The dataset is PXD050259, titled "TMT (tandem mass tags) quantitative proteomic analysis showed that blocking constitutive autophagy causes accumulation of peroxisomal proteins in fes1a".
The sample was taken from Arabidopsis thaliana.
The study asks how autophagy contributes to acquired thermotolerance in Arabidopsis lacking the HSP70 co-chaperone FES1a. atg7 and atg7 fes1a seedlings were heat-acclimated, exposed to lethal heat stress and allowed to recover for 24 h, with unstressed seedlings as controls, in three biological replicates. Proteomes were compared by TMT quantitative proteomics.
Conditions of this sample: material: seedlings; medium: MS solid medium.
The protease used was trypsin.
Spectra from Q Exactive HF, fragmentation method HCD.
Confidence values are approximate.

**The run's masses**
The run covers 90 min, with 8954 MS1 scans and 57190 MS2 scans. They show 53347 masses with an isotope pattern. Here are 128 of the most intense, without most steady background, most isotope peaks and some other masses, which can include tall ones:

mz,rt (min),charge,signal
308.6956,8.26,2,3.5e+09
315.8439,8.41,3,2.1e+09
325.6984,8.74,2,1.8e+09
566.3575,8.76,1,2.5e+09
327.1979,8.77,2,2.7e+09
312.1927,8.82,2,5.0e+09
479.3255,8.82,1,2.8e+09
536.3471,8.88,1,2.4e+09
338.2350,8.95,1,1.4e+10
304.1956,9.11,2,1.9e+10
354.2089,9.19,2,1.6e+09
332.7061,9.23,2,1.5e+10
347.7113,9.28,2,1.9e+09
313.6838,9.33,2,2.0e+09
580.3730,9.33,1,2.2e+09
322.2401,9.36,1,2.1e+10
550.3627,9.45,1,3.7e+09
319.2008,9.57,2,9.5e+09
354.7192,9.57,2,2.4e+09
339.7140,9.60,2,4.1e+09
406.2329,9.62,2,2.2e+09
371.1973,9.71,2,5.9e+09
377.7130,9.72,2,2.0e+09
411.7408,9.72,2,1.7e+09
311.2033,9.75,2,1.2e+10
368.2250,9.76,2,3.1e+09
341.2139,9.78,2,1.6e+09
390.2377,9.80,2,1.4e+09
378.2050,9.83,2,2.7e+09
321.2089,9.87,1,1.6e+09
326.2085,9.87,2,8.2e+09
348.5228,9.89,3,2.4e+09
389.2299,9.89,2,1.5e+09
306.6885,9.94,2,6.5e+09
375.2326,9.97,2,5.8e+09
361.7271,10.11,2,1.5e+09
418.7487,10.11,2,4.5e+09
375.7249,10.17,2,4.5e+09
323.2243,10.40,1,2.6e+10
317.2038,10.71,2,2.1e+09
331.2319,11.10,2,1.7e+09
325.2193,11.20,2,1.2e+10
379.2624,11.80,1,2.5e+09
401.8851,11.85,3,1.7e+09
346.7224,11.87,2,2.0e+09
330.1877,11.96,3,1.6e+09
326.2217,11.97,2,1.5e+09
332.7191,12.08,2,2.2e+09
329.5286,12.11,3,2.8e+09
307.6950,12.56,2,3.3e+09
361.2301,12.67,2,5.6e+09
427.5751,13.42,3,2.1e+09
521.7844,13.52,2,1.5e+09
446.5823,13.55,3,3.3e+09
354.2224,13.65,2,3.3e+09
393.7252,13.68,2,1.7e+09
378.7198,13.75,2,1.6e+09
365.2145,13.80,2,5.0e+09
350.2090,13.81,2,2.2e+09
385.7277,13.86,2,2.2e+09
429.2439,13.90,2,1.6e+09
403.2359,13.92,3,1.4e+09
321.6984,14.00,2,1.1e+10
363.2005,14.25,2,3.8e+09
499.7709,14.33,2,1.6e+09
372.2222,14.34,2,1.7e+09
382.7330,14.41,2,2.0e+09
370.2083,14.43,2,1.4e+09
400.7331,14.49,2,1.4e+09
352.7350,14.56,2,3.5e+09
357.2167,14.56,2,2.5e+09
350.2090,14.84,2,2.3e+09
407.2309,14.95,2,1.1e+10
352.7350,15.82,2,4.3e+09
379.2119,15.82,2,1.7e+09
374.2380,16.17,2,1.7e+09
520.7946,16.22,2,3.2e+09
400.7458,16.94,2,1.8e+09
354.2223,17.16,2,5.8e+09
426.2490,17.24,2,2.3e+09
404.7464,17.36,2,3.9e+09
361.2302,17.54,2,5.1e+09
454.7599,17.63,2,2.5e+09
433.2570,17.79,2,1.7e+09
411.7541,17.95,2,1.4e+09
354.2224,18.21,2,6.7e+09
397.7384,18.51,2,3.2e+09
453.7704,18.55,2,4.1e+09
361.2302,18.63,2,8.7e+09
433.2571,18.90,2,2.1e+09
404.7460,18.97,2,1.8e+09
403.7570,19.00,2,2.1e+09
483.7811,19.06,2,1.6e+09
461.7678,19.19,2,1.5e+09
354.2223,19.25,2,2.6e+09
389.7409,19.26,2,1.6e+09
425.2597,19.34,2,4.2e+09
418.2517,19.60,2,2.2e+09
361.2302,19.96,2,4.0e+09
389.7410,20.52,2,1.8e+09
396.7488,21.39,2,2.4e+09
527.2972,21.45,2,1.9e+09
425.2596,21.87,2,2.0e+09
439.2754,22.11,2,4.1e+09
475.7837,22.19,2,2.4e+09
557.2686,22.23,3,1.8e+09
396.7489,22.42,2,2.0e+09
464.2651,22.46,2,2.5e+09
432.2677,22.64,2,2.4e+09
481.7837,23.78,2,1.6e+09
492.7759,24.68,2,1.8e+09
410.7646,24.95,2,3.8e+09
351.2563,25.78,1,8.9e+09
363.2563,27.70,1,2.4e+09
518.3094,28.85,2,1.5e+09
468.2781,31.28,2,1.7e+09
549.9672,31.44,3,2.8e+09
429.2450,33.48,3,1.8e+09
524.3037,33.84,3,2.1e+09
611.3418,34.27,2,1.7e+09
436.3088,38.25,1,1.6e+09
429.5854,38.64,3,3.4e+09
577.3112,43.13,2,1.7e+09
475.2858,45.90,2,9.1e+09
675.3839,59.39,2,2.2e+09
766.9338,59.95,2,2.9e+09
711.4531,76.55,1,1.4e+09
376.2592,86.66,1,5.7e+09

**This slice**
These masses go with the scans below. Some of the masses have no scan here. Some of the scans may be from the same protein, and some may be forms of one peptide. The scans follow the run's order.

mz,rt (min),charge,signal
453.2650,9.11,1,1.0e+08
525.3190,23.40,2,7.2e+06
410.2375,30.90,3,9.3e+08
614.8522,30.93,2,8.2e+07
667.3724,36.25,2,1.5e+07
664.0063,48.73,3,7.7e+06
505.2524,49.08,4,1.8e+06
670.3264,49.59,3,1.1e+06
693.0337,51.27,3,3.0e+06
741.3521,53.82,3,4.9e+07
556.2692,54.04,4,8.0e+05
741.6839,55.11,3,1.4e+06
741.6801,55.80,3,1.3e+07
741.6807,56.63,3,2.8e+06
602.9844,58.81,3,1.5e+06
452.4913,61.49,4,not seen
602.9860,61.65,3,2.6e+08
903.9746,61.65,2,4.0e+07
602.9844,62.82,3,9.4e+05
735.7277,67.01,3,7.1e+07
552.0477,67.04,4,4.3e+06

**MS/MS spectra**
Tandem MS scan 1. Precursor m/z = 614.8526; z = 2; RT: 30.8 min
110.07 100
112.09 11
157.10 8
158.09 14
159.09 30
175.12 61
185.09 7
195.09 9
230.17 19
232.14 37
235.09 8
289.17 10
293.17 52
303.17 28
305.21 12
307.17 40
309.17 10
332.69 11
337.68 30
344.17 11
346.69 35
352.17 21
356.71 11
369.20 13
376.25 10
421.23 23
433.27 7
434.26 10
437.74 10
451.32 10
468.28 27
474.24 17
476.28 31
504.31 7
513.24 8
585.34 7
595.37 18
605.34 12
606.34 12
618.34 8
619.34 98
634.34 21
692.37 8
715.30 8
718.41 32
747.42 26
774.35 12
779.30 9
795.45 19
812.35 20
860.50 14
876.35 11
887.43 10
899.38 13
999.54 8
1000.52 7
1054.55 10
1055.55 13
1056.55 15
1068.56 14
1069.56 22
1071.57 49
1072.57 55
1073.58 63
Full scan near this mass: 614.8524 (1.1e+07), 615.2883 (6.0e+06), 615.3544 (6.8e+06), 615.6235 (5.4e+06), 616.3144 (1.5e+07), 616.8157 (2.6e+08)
Marked peaks: 110.07 -> imm(H), 112.09 -> imm(R-NH3), 158.09 -> y1-NH3, 175.12 -> y1, 232.14 -> y2, 305.21 -> whole tag, 352.17 -> y3-NH3, 369.20 -> y3, 434.26 -> b1, 595.37 -> y5, 606.34 -> precursor-NH3(2+), 634.34 -> b3, 747.42 -> b4, 795.45 -> y7, 860.50 -> b5
Candidates, best first:
1. [TMTpro]-EAELIHGR (confidence 99%)
From: Chlorophyll a-b binding protein, chloroplastic (AN1_LOCUS1714, A0A654EA44)

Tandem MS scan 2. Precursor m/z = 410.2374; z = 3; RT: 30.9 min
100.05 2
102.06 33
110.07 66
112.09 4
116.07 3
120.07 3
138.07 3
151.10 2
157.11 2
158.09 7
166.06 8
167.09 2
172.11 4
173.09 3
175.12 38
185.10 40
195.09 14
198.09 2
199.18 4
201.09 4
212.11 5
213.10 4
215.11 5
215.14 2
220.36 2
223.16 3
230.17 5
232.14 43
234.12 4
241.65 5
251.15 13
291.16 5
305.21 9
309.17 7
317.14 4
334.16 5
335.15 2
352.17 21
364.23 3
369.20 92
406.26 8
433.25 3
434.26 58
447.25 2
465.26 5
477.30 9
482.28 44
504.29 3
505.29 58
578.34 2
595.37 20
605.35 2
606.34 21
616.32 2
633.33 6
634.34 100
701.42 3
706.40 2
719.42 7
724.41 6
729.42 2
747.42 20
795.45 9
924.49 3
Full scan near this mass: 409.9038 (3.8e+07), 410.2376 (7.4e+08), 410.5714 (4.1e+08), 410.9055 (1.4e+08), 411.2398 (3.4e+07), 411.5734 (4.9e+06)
The same neutral mass as scan 1, in a different charge state and at about the same time. Recurring here: scan 1's b1, b3, b4, y1, y2, y3, y5 and y7.
Marked peaks: 102.06 -> imm(E), 110.07 -> imm(H), 112.09 -> imm(R-NH3), 157.11 -> y1-H2O, 158.09 -> y1-NH3, 167.09 -> internal HG-CO, 173.09 -> internal AE-CO, 175.12 -> y1, 185.10 -> y3(2+), 195.09 -> internal HG, 201.09 -> internal AE, 215.11 -> y2-NH3, 223.16 -> internal IH-CO, 232.14 -> y2, 241.65 -> y4(2+), 251.15 -> internal IH, 305.21 -> whole tag, 352.17 -> y3-NH3, 364.23 -> internal LIH, 369.20 -> y3, 406.26 -> a1, 434.26 -> b1, 465.26 -> y4-NH3, 477.30 -> a2, 482.28 -> y4, 505.29 -> b2, 578.34 -> y5-NH3, 595.37 -> y5, 606.34 -> a3, 616.32 -> b3-H2O, 634.34 -> b3, 706.40 -> y6-H2O, 719.42 -> a4, 724.41 -> y6, 729.42 -> b4-H2O, 747.42 -> b4, 795.45 -> y7
Candidates, best first:
1. [TMTpro]-EAELIHGR (confidence 99%)
From: Chlorophyll a-b binding protein, chloroplastic (AN1_LOCUS1714, A0A654EA44)

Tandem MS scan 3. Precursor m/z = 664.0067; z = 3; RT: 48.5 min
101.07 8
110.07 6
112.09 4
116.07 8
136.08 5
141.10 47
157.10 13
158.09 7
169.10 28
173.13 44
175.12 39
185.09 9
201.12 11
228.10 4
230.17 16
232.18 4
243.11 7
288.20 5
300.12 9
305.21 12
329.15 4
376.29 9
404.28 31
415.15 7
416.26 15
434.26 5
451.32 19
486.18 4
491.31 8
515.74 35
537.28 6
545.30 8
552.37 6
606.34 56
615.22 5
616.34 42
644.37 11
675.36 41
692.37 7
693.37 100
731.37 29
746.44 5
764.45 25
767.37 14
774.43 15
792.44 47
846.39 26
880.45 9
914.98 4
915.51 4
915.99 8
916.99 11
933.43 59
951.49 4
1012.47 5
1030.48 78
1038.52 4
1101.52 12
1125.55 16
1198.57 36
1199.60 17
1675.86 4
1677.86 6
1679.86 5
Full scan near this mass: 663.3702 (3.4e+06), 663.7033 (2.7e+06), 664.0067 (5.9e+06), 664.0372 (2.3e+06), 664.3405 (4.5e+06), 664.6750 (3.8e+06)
Marked peaks: 101.07 -> imm(Q), 112.09 -> imm(R-NH3), 141.10 -> internal PA-CO, 157.10 -> internal PS-CO, 158.09 -> y1-NH3, 169.10 -> internal PA, 175.12 -> y1, 185.09 -> internal PS, 288.20 -> y2, 300.12 -> internal PSD, 305.21 -> whole tag, 329.15 -> internal AEQ, 376.29 -> a1, 404.28 -> b1, 415.15 -> internal PSDD, 416.26 -> y3, 486.18 -> internal PSDDA, 491.31 -> b2, 515.74 -> y9(2+), 545.30 -> y4, 606.34 -> b3, 615.22 -> internal PSDDAE, 616.34 -> y5, 675.36 -> b4-H2O, 693.37 -> b4, 731.37 -> y6, 764.45 -> a5, 774.43 -> b5-H2O, 792.44 -> b5, 846.39 -> y7, 933.43 -> y8, 1012.47 -> y9-H2O, 1030.48 -> y9, 1101.52 -> y10, 1198.57 -> y11
Candidates, best first:
1. [TMTpro]-VSDSVPAPSDDAEQLR (confidence 99%)
From: Annexin D1 (ANN1, Q9SYT0)

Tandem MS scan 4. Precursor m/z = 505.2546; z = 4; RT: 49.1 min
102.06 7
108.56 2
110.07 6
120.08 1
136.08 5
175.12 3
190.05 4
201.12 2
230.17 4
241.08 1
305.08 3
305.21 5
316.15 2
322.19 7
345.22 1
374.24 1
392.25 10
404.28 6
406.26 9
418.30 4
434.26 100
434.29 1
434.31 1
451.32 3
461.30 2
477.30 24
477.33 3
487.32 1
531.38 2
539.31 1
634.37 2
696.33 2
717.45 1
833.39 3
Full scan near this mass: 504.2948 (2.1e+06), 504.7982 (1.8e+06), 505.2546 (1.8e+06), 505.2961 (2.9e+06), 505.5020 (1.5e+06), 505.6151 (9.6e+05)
Marked peaks: 102.06 -> imm(E), 110.07 -> imm(H), 120.08 -> imm(F), 175.12 -> y1, 305.21 -> whole tag, 322.19 -> y2, 392.25 -> b1, 477.33 -> a2, 487.32 -> b2-H2O, 634.37 -> b3, 696.33 -> y6, 833.39 -> y7
Candidates, best first:
1. [TMTpro]-SLEEDVAHHTTGDFR (confidence 90%)
From: Annexin D1 (ANN1, Q9SYT0)

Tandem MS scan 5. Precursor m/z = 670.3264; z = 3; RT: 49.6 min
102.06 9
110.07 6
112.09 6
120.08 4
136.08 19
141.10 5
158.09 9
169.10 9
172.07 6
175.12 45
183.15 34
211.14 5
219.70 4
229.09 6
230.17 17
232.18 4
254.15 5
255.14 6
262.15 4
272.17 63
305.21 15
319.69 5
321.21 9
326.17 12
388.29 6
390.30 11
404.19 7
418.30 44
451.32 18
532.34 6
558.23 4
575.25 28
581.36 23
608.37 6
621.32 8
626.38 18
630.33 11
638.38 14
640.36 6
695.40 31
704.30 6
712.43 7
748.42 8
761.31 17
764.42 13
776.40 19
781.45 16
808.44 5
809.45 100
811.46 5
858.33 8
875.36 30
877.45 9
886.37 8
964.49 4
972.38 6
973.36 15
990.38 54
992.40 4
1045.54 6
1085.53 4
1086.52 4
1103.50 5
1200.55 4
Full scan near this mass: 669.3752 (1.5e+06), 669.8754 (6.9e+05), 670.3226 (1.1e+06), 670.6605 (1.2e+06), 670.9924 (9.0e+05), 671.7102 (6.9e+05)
Marked peaks: 102.06 -> imm(E), 112.09 -> imm(R-NH3), 136.08 -> imm(Y), 158.09 -> y1-NH3, 172.07 -> internal GN, 175.12 -> y1, 183.15 -> internal PI-CO, 211.14 -> internal PI, 229.09 -> internal GGN, 305.21 -> whole tag, 326.17 -> internal PID, 390.30 -> a1, 404.19 -> y4, 418.30 -> b1, 558.23 -> y6-NH3, 575.25 -> y6, 581.36 -> b2, 638.38 -> b3, 695.40 -> b4, 704.30 -> y7, 761.31 -> y8, 781.45 -> a5, 809.45 -> b5, 858.33 -> y9-NH3, 875.36 -> y9, 972.38 -> y10-H2O, 973.36 -> y10-NH3, 990.38 -> y10
Candidates, best first:
1. [TMTpro]-LYGGNPIDNGEGNGGDR (confidence 99%)
From: Cytochrome c-552/DMSO reductase-like haem-binding domain-containing protein (C24_LOCUS16496, A0A5S9XN06)

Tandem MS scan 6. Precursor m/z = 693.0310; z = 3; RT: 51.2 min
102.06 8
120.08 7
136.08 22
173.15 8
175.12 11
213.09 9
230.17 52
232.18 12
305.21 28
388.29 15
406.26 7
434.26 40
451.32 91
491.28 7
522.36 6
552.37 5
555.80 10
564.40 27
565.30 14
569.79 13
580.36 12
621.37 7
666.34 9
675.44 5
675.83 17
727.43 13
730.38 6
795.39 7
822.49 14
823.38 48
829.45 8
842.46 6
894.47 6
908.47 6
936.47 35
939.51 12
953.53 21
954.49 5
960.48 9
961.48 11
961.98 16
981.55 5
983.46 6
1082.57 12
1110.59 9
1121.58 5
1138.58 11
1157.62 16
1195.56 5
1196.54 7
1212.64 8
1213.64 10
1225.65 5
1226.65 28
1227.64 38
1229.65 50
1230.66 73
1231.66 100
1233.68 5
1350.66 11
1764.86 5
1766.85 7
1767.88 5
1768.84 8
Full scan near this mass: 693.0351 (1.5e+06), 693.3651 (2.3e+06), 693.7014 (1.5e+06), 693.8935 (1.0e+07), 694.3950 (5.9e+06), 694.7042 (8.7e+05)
Marked peaks: 102.06 -> imm(E), 120.08 -> imm(F), 136.08 -> imm(Y), 305.21 -> whole tag, 451.32 -> y1, 569.79 -> b7(2+), 580.36 -> y2, 675.83 -> b9(2+), 727.43 -> y3, 730.38 -> b4-NH3, 829.45 -> b5-NH3, 842.46 -> y4, 939.51 -> y5, 1110.59 -> a7, 1138.58 -> b7, 1350.66 -> b9
Candidates, best first:
1. [TMTpro]-NRDGVYEPDFEK[TMTpro] (confidence 90%)
From: Chlorophyll a-b binding protein, chloroplastic (AN1_LOCUS1714, A0A654EA44)

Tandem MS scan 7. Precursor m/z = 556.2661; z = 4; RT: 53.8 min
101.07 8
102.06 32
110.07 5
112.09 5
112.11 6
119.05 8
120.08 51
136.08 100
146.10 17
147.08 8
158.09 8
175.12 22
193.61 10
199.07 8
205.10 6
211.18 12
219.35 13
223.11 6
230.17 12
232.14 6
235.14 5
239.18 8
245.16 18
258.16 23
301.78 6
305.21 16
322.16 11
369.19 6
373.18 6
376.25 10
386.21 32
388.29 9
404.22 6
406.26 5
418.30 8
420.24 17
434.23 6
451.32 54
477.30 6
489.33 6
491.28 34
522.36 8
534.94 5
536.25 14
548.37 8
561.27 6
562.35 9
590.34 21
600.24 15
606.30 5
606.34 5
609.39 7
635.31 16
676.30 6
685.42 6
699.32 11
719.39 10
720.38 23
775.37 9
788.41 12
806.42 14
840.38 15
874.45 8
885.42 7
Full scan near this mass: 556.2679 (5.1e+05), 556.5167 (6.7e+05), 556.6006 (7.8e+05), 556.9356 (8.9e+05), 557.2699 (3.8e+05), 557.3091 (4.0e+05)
Marked peaks: 101.07 -> imm(Q), 102.06 -> imm(E), 112.09 -> imm(R-NH3), 120.08 -> imm(F), 136.08 -> imm(Y), 158.09 -> y1-NH3, 175.12 -> y1, 193.61 -> y4(2+), 232.14 -> y2, 305.21 -> whole tag, 369.19 -> y4-NH3, 386.21 -> y4, 406.26 -> b1, 477.30 -> b2, 606.30 -> y6, 606.34 -> b3, 720.38 -> b4
Candidates, best first:
1. [TMTpro]-TAENFANYTGDQGYPGGR (confidence 90%)
From: Chlorophyll a-b binding protein, chloroplastic (AN1_LOCUS1714, A0A654EA44)

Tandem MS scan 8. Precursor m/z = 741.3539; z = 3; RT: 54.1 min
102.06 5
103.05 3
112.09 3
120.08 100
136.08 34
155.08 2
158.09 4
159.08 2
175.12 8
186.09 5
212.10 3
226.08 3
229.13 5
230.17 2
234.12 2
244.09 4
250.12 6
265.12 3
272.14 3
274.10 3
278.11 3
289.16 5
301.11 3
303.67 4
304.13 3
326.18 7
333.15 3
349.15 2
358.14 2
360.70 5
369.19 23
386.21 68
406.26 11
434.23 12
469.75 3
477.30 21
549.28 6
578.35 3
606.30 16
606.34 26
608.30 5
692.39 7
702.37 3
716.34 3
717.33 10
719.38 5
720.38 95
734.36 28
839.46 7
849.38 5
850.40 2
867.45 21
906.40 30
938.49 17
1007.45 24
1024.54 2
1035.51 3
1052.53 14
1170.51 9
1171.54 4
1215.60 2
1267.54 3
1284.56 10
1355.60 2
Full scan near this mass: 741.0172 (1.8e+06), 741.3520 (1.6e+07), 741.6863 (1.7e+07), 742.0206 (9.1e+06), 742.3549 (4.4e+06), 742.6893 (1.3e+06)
The same neutral mass as scan 7, in a different charge state and at about the same time. The peaks in common include scan 7's b1, b2, b3, b4, y1, y4 and y6.
Marked peaks: 102.06 -> imm(E), 112.09 -> imm(R-NH3), 120.08 -> imm(F), 136.08 -> imm(Y), 155.08 -> internal PG, 158.09 -> y1-NH3, 159.08 -> internal TG, 175.12 -> y1, 186.09 -> internal AN, 212.10 -> internal PGG, 226.08 -> internal EN-H2O, 244.09 -> internal EN, 250.12 -> internal NY-CO, 265.12 -> internal YT, 272.14 -> y3-NH3, 274.10 -> internal TGD, 278.11 -> internal NY, 289.16 -> y3, 301.11 -> internal GDQ, 333.15 -> internal NFA, 349.15 -> internal ANY, 358.14 -> internal GDQG, 369.19 -> y4-NH3, 386.21 -> y4, 406.26 -> b1, 477.30 -> b2, 549.28 -> y5, 578.35 -> a3, 606.30 -> y6, 606.34 -> b3, 692.39 -> a4, 702.37 -> b4-H2O, 717.33 -> y7-NH3, 720.38 -> b4, 734.36 -> y7, 839.46 -> a5, 849.38 -> y8, 867.45 -> b5, 906.40 -> y9, 938.49 -> b6, 1007.45 -> y10, 1024.54 -> a7, 1035.51 -> b7-NH3, 1052.53 -> b7, 1170.51 -> y11, 1215.60 -> b8, 1267.54 -> y12-NH3, 1284.56 -> y12, 1355.60 -> y13
Candidates, best first:
1. [TMTpro]-TAENFANYTGDQGYPGGR (confidence 99%)
From: Chlorophyll a-b binding protein, chloroplastic (AN1_LOCUS1714, A0A654EA44)

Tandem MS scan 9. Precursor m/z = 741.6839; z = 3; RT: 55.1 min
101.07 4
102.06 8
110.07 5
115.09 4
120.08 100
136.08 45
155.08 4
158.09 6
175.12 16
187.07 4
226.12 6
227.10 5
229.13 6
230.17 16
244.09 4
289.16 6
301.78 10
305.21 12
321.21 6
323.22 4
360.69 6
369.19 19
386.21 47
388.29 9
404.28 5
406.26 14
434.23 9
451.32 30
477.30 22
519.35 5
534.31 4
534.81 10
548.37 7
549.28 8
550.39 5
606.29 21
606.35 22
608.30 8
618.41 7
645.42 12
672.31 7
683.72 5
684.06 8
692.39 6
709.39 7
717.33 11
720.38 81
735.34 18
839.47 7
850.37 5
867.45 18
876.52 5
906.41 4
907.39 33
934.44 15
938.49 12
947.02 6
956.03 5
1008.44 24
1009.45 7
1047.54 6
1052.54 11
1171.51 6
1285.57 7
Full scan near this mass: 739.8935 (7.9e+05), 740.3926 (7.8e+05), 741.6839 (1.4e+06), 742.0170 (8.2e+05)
Against scan 8, the neutral mass is about 0.99 Da heavier. Recurring here: scan 8's b5, b6, b7, y1, y3, y4, y5 and y6. Moved by the same mass: scan 8's y7 to 735.34, y8 to 850.37, y9 to 907.39, y10 to 1008.44, y11 to 1171.51.
Marked peaks: 102.06 -> imm(E), 120.08 -> imm(F), 136.08 -> imm(Y), 155.08 -> internal PG, 158.09 -> y1-NH3, 175.12 -> y1, 187.07 -> internal Q[Deamidated]G, 244.09 -> internal EN, 289.16 -> y3, 305.21 -> whole tag, 369.19 -> y4-NH3, 386.21 -> y4, 406.26 -> b1, 477.30 -> b2, 549.28 -> y5, 606.29 -> y6, 606.35 -> b3, 692.39 -> a4, 720.38 -> b4, 735.34 -> y7, 850.37 -> y8, 867.45 -> b5, 907.39 -> y9, 938.49 -> b6, 1008.44 -> y10, 1052.54 -> b7, 1171.51 -> y11
Candidates, best first:
1. [TMTpro]-TAENFANYTGDQ[Deamidated]GYPGGR (confidence 99%)
From: Chlorophyll a-b binding protein, chloroplastic (AN1_LOCUS1714, A0A654EA44)

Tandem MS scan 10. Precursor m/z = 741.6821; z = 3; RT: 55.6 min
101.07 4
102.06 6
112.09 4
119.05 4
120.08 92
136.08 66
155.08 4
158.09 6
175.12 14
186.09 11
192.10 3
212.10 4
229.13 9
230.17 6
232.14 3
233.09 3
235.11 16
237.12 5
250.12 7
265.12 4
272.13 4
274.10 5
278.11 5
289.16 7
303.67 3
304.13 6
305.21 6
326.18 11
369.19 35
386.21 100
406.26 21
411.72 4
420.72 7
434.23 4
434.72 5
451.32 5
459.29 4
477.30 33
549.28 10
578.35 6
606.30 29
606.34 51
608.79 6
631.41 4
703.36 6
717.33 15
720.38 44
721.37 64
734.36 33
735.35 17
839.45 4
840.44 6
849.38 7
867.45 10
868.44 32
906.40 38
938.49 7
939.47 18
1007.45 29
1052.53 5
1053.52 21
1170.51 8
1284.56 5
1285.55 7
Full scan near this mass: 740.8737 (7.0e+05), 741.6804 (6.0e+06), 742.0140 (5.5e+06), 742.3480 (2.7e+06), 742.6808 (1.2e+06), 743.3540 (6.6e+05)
The same precursor as scan 9. A modification may sit on another residue here, which would move the fragments between the two sites. The peaks in common include that scan's b1, b2, b3, y1, y3, y4, y5 and y6.
Marked peaks: 101.07 -> imm(Q), 102.06 -> imm(E), 112.09 -> imm(R-NH3), 120.08 -> imm(F), 136.08 -> imm(Y), 155.08 -> internal PG, 158.09 -> y1-NH3, 175.12 -> y1, 186.09 -> internal AN, 212.10 -> internal PGG, 232.14 -> y2, 237.12 -> internal YT-CO, 250.12 -> internal NY-CO, 265.12 -> internal YT, 272.13 -> y3-NH3, 274.10 -> internal TGD, 278.11 -> internal NY, 289.16 -> y3, 305.21 -> whole tag, 369.19 -> y4-NH3, 386.21 -> y4, 406.26 -> b1, 459.29 -> b2-H2O, 477.30 -> b2, 549.28 -> y5, 578.35 -> a3, 606.30 -> y6, 606.34 -> b3, 703.36 -> b4-H2O, 717.33 -> y7-NH3, 721.37 -> b4, 734.36 -> y7, 840.44 -> a5, 849.38 -> y8, 868.44 -> b5, 906.40 -> y9, 939.47 -> b6, 1007.45 -> y10, 1053.52 -> b7, 1170.51 -> y11, 1284.56 -> y12
Candidates, best first:
1. [TMTpro]-TAEN[Deamidated]FANYTGDQGYPGGR (confidence 90%)
2. [TMTpro]-TAENFAN[Deamidated]YTGDQGYPGGR (confidence 5%)
From: Chlorophyll a-b binding protein, chloroplastic (AN1_LOCUS1714, A0A654EA44)

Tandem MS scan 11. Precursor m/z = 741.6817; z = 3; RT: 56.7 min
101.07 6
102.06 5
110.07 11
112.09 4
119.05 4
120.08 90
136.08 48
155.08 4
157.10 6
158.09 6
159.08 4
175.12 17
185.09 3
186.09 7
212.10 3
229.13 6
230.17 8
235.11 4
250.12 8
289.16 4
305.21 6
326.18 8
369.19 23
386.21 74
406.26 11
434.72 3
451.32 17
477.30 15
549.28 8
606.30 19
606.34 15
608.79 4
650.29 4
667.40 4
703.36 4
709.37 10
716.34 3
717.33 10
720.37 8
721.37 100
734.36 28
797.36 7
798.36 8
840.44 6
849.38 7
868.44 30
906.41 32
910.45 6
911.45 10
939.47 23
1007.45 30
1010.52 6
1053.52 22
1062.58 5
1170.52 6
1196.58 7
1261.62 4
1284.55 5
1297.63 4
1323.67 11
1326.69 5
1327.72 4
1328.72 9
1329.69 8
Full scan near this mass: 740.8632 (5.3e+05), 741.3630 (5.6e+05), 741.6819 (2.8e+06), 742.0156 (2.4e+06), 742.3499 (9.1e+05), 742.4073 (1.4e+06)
The same precursor as scan 10. Recurring here: that scan's y5, y6, y7, y8, y9, y10, y11 and y12.
Marked peaks: 101.07 -> imm(Q), 102.06 -> imm(E), 112.09 -> imm(R-NH3), 120.08 -> imm(F), 136.08 -> imm(Y), 155.08 -> internal PG, 158.09 -> y1-NH3, 159.08 -> internal TG, 175.12 -> y1, 186.09 -> internal AN, 212.10 -> internal PGG, 289.16 -> y3, 305.21 -> whole tag, 369.19 -> y4-NH3, 386.21 -> y4, 406.26 -> b1, 477.30 -> b2, 549.28 -> y5, 606.30 -> y6, 606.34 -> b3, 703.36 -> b4-H2O, 717.33 -> y7-NH3, 721.37 -> b4, 734.36 -> y7, 840.44 -> a5, 849.38 -> y8, 868.44 -> b5, 906.41 -> y9, 939.47 -> b6, 1007.45 -> y10, 1053.52 -> b7, 1170.52 -> y11, 1284.55 -> y12
Candidates, best first:
1. [TMTpro]-TAEN[Deamidated]FANYTGDQGYPGGR (confidence 99%)
From: Chlorophyll a-b binding protein, chloroplastic (AN1_LOCUS1714, A0A654EA44)

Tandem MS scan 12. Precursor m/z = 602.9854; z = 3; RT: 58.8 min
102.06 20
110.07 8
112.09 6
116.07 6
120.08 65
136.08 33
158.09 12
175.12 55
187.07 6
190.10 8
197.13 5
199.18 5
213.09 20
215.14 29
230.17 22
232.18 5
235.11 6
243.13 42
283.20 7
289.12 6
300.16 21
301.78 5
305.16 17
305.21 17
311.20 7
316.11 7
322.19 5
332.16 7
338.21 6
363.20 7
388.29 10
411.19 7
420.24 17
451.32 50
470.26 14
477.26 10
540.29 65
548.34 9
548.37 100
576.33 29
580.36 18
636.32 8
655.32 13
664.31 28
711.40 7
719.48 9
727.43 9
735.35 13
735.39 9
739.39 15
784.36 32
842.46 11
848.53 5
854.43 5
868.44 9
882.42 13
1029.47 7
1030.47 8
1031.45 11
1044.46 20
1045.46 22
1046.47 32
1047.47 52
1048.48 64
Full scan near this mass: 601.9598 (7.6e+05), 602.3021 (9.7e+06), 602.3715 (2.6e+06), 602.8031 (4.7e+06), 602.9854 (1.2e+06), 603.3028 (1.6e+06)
Relative to scan 6, this peptide measures about 270.14 Da lighter. Recurring here: that scan's y1, y2, y3 and y4. Shifted by that mass: scan 6's b7 to 868.44 (b5 here).
Marked peaks: 102.06 -> imm(E), 120.08 -> imm(F), 136.08 -> imm(Y), 305.21 -> whole tag, 420.24 -> b1, 451.32 -> y1, 470.26 -> y5(2+), 477.26 -> b2, 548.34 -> a3, 576.33 -> b3, 580.36 -> y2, 711.40 -> a4, 727.43 -> y3, 739.39 -> b4, 842.46 -> y4, 868.44 -> b5
Candidates, best first:
1. [TMTpro]-DGVYEPDFEK[TMTpro] (confidence 99%)
From: Chlorophyll a-b binding protein, chloroplastic (AN1_LOCUS1714, A0A654EA44)
Probably co-isolated: [TMTpro]-DEDAFFR (2+, m/z 602.30): 175.12 -> y1, 322.19 -> y2, 540.29 -> y4, 655.32 -> y5, 664.31 -> b3, 735.35 -> b4, 784.36 -> y6, 882.42 -> b5

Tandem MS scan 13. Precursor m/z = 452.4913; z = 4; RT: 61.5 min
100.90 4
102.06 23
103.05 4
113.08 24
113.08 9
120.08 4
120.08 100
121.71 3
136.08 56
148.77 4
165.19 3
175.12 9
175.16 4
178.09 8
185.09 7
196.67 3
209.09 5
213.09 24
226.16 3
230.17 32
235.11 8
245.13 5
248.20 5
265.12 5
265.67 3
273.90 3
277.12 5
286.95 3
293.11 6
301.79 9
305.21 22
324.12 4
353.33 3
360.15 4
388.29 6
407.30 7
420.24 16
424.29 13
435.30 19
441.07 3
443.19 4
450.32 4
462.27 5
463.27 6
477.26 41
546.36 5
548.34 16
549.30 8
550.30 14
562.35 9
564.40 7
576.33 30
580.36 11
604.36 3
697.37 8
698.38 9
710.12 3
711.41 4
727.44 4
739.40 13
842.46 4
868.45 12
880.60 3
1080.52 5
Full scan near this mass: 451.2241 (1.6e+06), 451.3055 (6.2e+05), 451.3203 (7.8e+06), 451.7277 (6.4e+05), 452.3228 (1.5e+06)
Same neutral mass as scan 12, in a different charge state, but 3 min later. Recurring here: that scan's b1, b2, b3, b4, b5, y2, y3 and y4.
Marked peaks: 102.06 -> imm(E), 120.08 -> imm(F), 136.08 -> imm(Y), 185.09 -> internal PD-CO, 213.09 -> internal PD, 226.16 -> y1(2+), 265.12 -> internal YE-CO, 277.12 -> internal FE, 293.11 -> internal YE, 305.21 -> whole tag, 360.15 -> internal PDF, 420.24 -> b1, 477.26 -> b2, 548.34 -> a3, 562.35 -> y2-H2O, 576.33 -> b3, 580.36 -> y2, 727.44 -> y3, 739.40 -> b4, 842.46 -> y4, 868.45 -> b5, 1080.52 -> b7
Candidates, best first:
1. [TMTpro]-DGVYEPDFEK[TMTpro] (confidence 99%)
From: Chlorophyll a-b binding protein, chloroplastic (AN1_LOCUS1714, A0A654EA44)

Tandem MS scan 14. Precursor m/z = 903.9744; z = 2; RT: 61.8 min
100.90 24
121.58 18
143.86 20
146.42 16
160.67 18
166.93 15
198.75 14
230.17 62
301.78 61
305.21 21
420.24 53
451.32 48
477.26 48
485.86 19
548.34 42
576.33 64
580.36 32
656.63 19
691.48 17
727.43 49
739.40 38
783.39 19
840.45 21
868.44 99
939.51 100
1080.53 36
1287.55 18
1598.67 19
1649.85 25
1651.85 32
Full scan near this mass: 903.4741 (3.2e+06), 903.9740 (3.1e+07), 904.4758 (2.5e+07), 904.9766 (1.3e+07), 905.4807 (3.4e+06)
The same neutral mass as scan 12, in a different charge state, but 3 min later. Recurring here: scan 12's b1, b2, b3, b4, b5, y1, y2 and y3.
Marked peaks: 305.21 -> whole tag, 420.24 -> b1, 451.32 -> y1, 477.26 -> b2, 548.34 -> a3, 576.33 -> b3, 580.36 -> y2, 727.43 -> y3, 739.40 -> b4, 868.44 -> b5, 939.51 -> y5
Candidates, best first:
1. [TMTpro]-DGVYEPDFEK[TMTpro] (confidence 99%)
From: Chlorophyll a-b binding protein, chloroplastic (AN1_LOCUS1714, A0A654EA44)

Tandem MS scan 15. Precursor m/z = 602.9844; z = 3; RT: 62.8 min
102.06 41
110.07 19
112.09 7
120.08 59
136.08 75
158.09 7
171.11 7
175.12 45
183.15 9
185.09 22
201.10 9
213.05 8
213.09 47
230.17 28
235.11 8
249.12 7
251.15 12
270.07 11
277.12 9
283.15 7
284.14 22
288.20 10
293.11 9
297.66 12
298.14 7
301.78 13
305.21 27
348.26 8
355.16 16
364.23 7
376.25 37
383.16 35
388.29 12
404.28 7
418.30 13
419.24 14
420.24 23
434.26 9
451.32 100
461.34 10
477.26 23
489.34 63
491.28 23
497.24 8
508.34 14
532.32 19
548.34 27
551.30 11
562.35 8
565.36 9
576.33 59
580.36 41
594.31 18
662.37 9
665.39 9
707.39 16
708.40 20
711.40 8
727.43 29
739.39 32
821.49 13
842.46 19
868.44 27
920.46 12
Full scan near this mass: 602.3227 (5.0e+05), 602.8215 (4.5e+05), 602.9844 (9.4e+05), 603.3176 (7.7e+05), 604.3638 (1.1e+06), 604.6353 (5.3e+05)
The same neutral mass as scan 14, in a different charge state. Shared peaks include that scan's b1, b2, b3, b4, b5, y1, y2 and y3.
Marked peaks: 102.06 -> imm(E), 120.08 -> imm(F), 136.08 -> imm(Y), 305.21 -> whole tag, 420.24 -> b1, 451.32 -> y1, 477.26 -> b2, 548.34 -> a3, 562.35 -> y2-H2O, 576.33 -> b3, 580.36 -> y2, 711.40 -> a4, 727.43 -> y3, 739.39 -> b4, 842.46 -> y4, 868.44 -> b5
Candidates, best first:
1. [TMTpro]-DGVYEPDFEK[TMTpro] (confidence 99%)
From: Chlorophyll a-b binding protein, chloroplastic (AN1_LOCUS1714, A0A654EA44)

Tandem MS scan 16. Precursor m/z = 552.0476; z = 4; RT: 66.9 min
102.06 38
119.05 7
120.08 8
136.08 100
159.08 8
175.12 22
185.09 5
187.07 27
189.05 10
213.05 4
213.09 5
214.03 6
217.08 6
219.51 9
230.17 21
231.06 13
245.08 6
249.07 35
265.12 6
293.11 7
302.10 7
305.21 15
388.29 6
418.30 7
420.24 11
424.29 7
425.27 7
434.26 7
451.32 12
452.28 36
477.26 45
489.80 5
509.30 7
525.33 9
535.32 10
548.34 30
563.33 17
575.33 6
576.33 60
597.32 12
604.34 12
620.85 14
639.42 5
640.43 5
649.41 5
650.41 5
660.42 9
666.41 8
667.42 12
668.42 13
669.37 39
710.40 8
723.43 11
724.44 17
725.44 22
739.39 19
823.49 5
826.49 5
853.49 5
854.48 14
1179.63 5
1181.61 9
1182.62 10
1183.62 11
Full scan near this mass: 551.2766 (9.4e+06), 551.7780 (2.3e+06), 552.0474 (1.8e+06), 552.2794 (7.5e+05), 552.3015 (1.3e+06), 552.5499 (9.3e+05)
Compared with scan 13, this peptide measures about 398.23 Da heavier. The peaks in common include that scan's b1, b2, b3 and b4. Moved by the same mass, divided by the ion's charge: scan 13's y1(2+) to 425.27 (y4(2+) here).
Marked peaks: 102.06 -> imm(E), 120.08 -> imm(F), 136.08 -> imm(Y), 175.12 -> y1, 185.09 -> internal PD-CO, 213.09 -> internal PD, 265.12 -> internal YE-CO, 293.11 -> internal YE, 305.21 -> whole tag, 420.24 -> b1, 425.27 -> y4(2+), 477.26 -> b2, 489.80 -> y5(2+), 548.34 -> a3, 563.33 -> y6(2+), 576.33 -> b3, 620.85 -> y7(2+), 669.37 -> y8(2+), 739.39 -> b4
Candidates, best first:
1. [TMTpro]-DGVYEPDFEK[TMTpro]LER (confidence 99%)
From: Chlorophyll a-b binding protein, chloroplastic (AN1_LOCUS1714, A0A654EA44)

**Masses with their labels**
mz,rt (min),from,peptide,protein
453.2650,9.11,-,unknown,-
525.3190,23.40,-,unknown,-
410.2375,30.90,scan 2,[TMTpro]-EAELIHGR,"Chlorophyll a-b binding protein, chloroplastic (A0A654EA44)"
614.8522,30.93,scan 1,[TMTpro]-EAELIHGR,"Chlorophyll a-b binding protein, chloroplastic (A0A654EA44)"
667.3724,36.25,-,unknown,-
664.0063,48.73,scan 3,[TMTpro]-VSDSVPAPSDDAEQLR,ANN1
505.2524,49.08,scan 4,[TMTpro]-SLEEDVAHHTTGDFR,ANN1
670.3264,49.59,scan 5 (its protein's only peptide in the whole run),[TMTpro]-LYGGNPIDNGEGNGGDR,Cytochrome c-552/DMSO reductase-like haem-binding domain-containing protein (A0A5S9XN06) (rests on one peptide)
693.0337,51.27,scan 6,[TMTpro]-NRDGVYEPDFEK[TMTpro],"Chlorophyll a-b binding protein, chloroplastic (A0A654EA44)"
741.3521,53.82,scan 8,[TMTpro]-TAENFANYTGDQGYPGGR,"Chlorophyll a-b binding protein, chloroplastic (A0A654EA44)"
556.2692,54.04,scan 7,[TMTpro]-TAENFANYTGDQGYPGGR,"Chlorophyll a-b binding protein, chloroplastic (A0A654EA44)"
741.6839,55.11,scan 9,[TMTpro]-TAENFANYTGDQ[Deamidated]GYPGGR,"Chlorophyll a-b binding protein, chloroplastic (A0A654EA44)"
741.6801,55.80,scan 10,[TMTpro]-TAEN[Deamidated]FANYTGDQGYPGGR (site uncertain),"Chlorophyll a-b binding protein, chloroplastic (A0A654EA44)"
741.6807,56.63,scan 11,[TMTpro]-TAEN[Deamidated]FANYTGDQGYPGGR,"Chlorophyll a-b binding protein, chloroplastic (A0A654EA44)"
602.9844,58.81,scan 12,[TMTpro]-DGVYEPDFEK[TMTpro],"Chlorophyll a-b binding protein, chloroplastic (A0A654EA44)"
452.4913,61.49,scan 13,[TMTpro]-DGVYEPDFEK[TMTpro],"Chlorophyll a-b binding protein, chloroplastic (A0A654EA44)"
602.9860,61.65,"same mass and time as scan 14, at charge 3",[TMTpro]-DGVYEPDFEK[TMTpro],"Chlorophyll a-b binding protein, chloroplastic (A0A654EA44)"
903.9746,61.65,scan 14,[TMTpro]-DGVYEPDFEK[TMTpro],"Chlorophyll a-b binding protein, chloroplastic (A0A654EA44)"
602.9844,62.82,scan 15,[TMTpro]-DGVYEPDFEK[TMTpro],"Chlorophyll a-b binding protein, chloroplastic (A0A654EA44)"
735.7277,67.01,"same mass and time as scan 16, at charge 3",[TMTpro]-DGVYEPDFEK[TMTpro]LER,"Chlorophyll a-b binding protein, chloroplastic (A0A654EA44)"
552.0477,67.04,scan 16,[TMTpro]-DGVYEPDFEK[TMTpro]LER,"Chlorophyll a-b binding protein, chloroplastic (A0A654EA44)"

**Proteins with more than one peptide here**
- Scans 1, 2, 6, 7, 8, 9, 10, 11, 12, 13, 14, 15 and 16: 5 peptides of Chlorophyll a-b binding protein, chloroplastic (AN1_LOCUS1714, A0A654EA44). These scans cover residues 100-107, 181-198 and 209-223 of its 258 residues.
- Scans 3 and 4: 2 peptides of Annexin D1 (ANN1, Q9SYT0). These scans cover residues 6-21 and 132-146 of its 317 residues.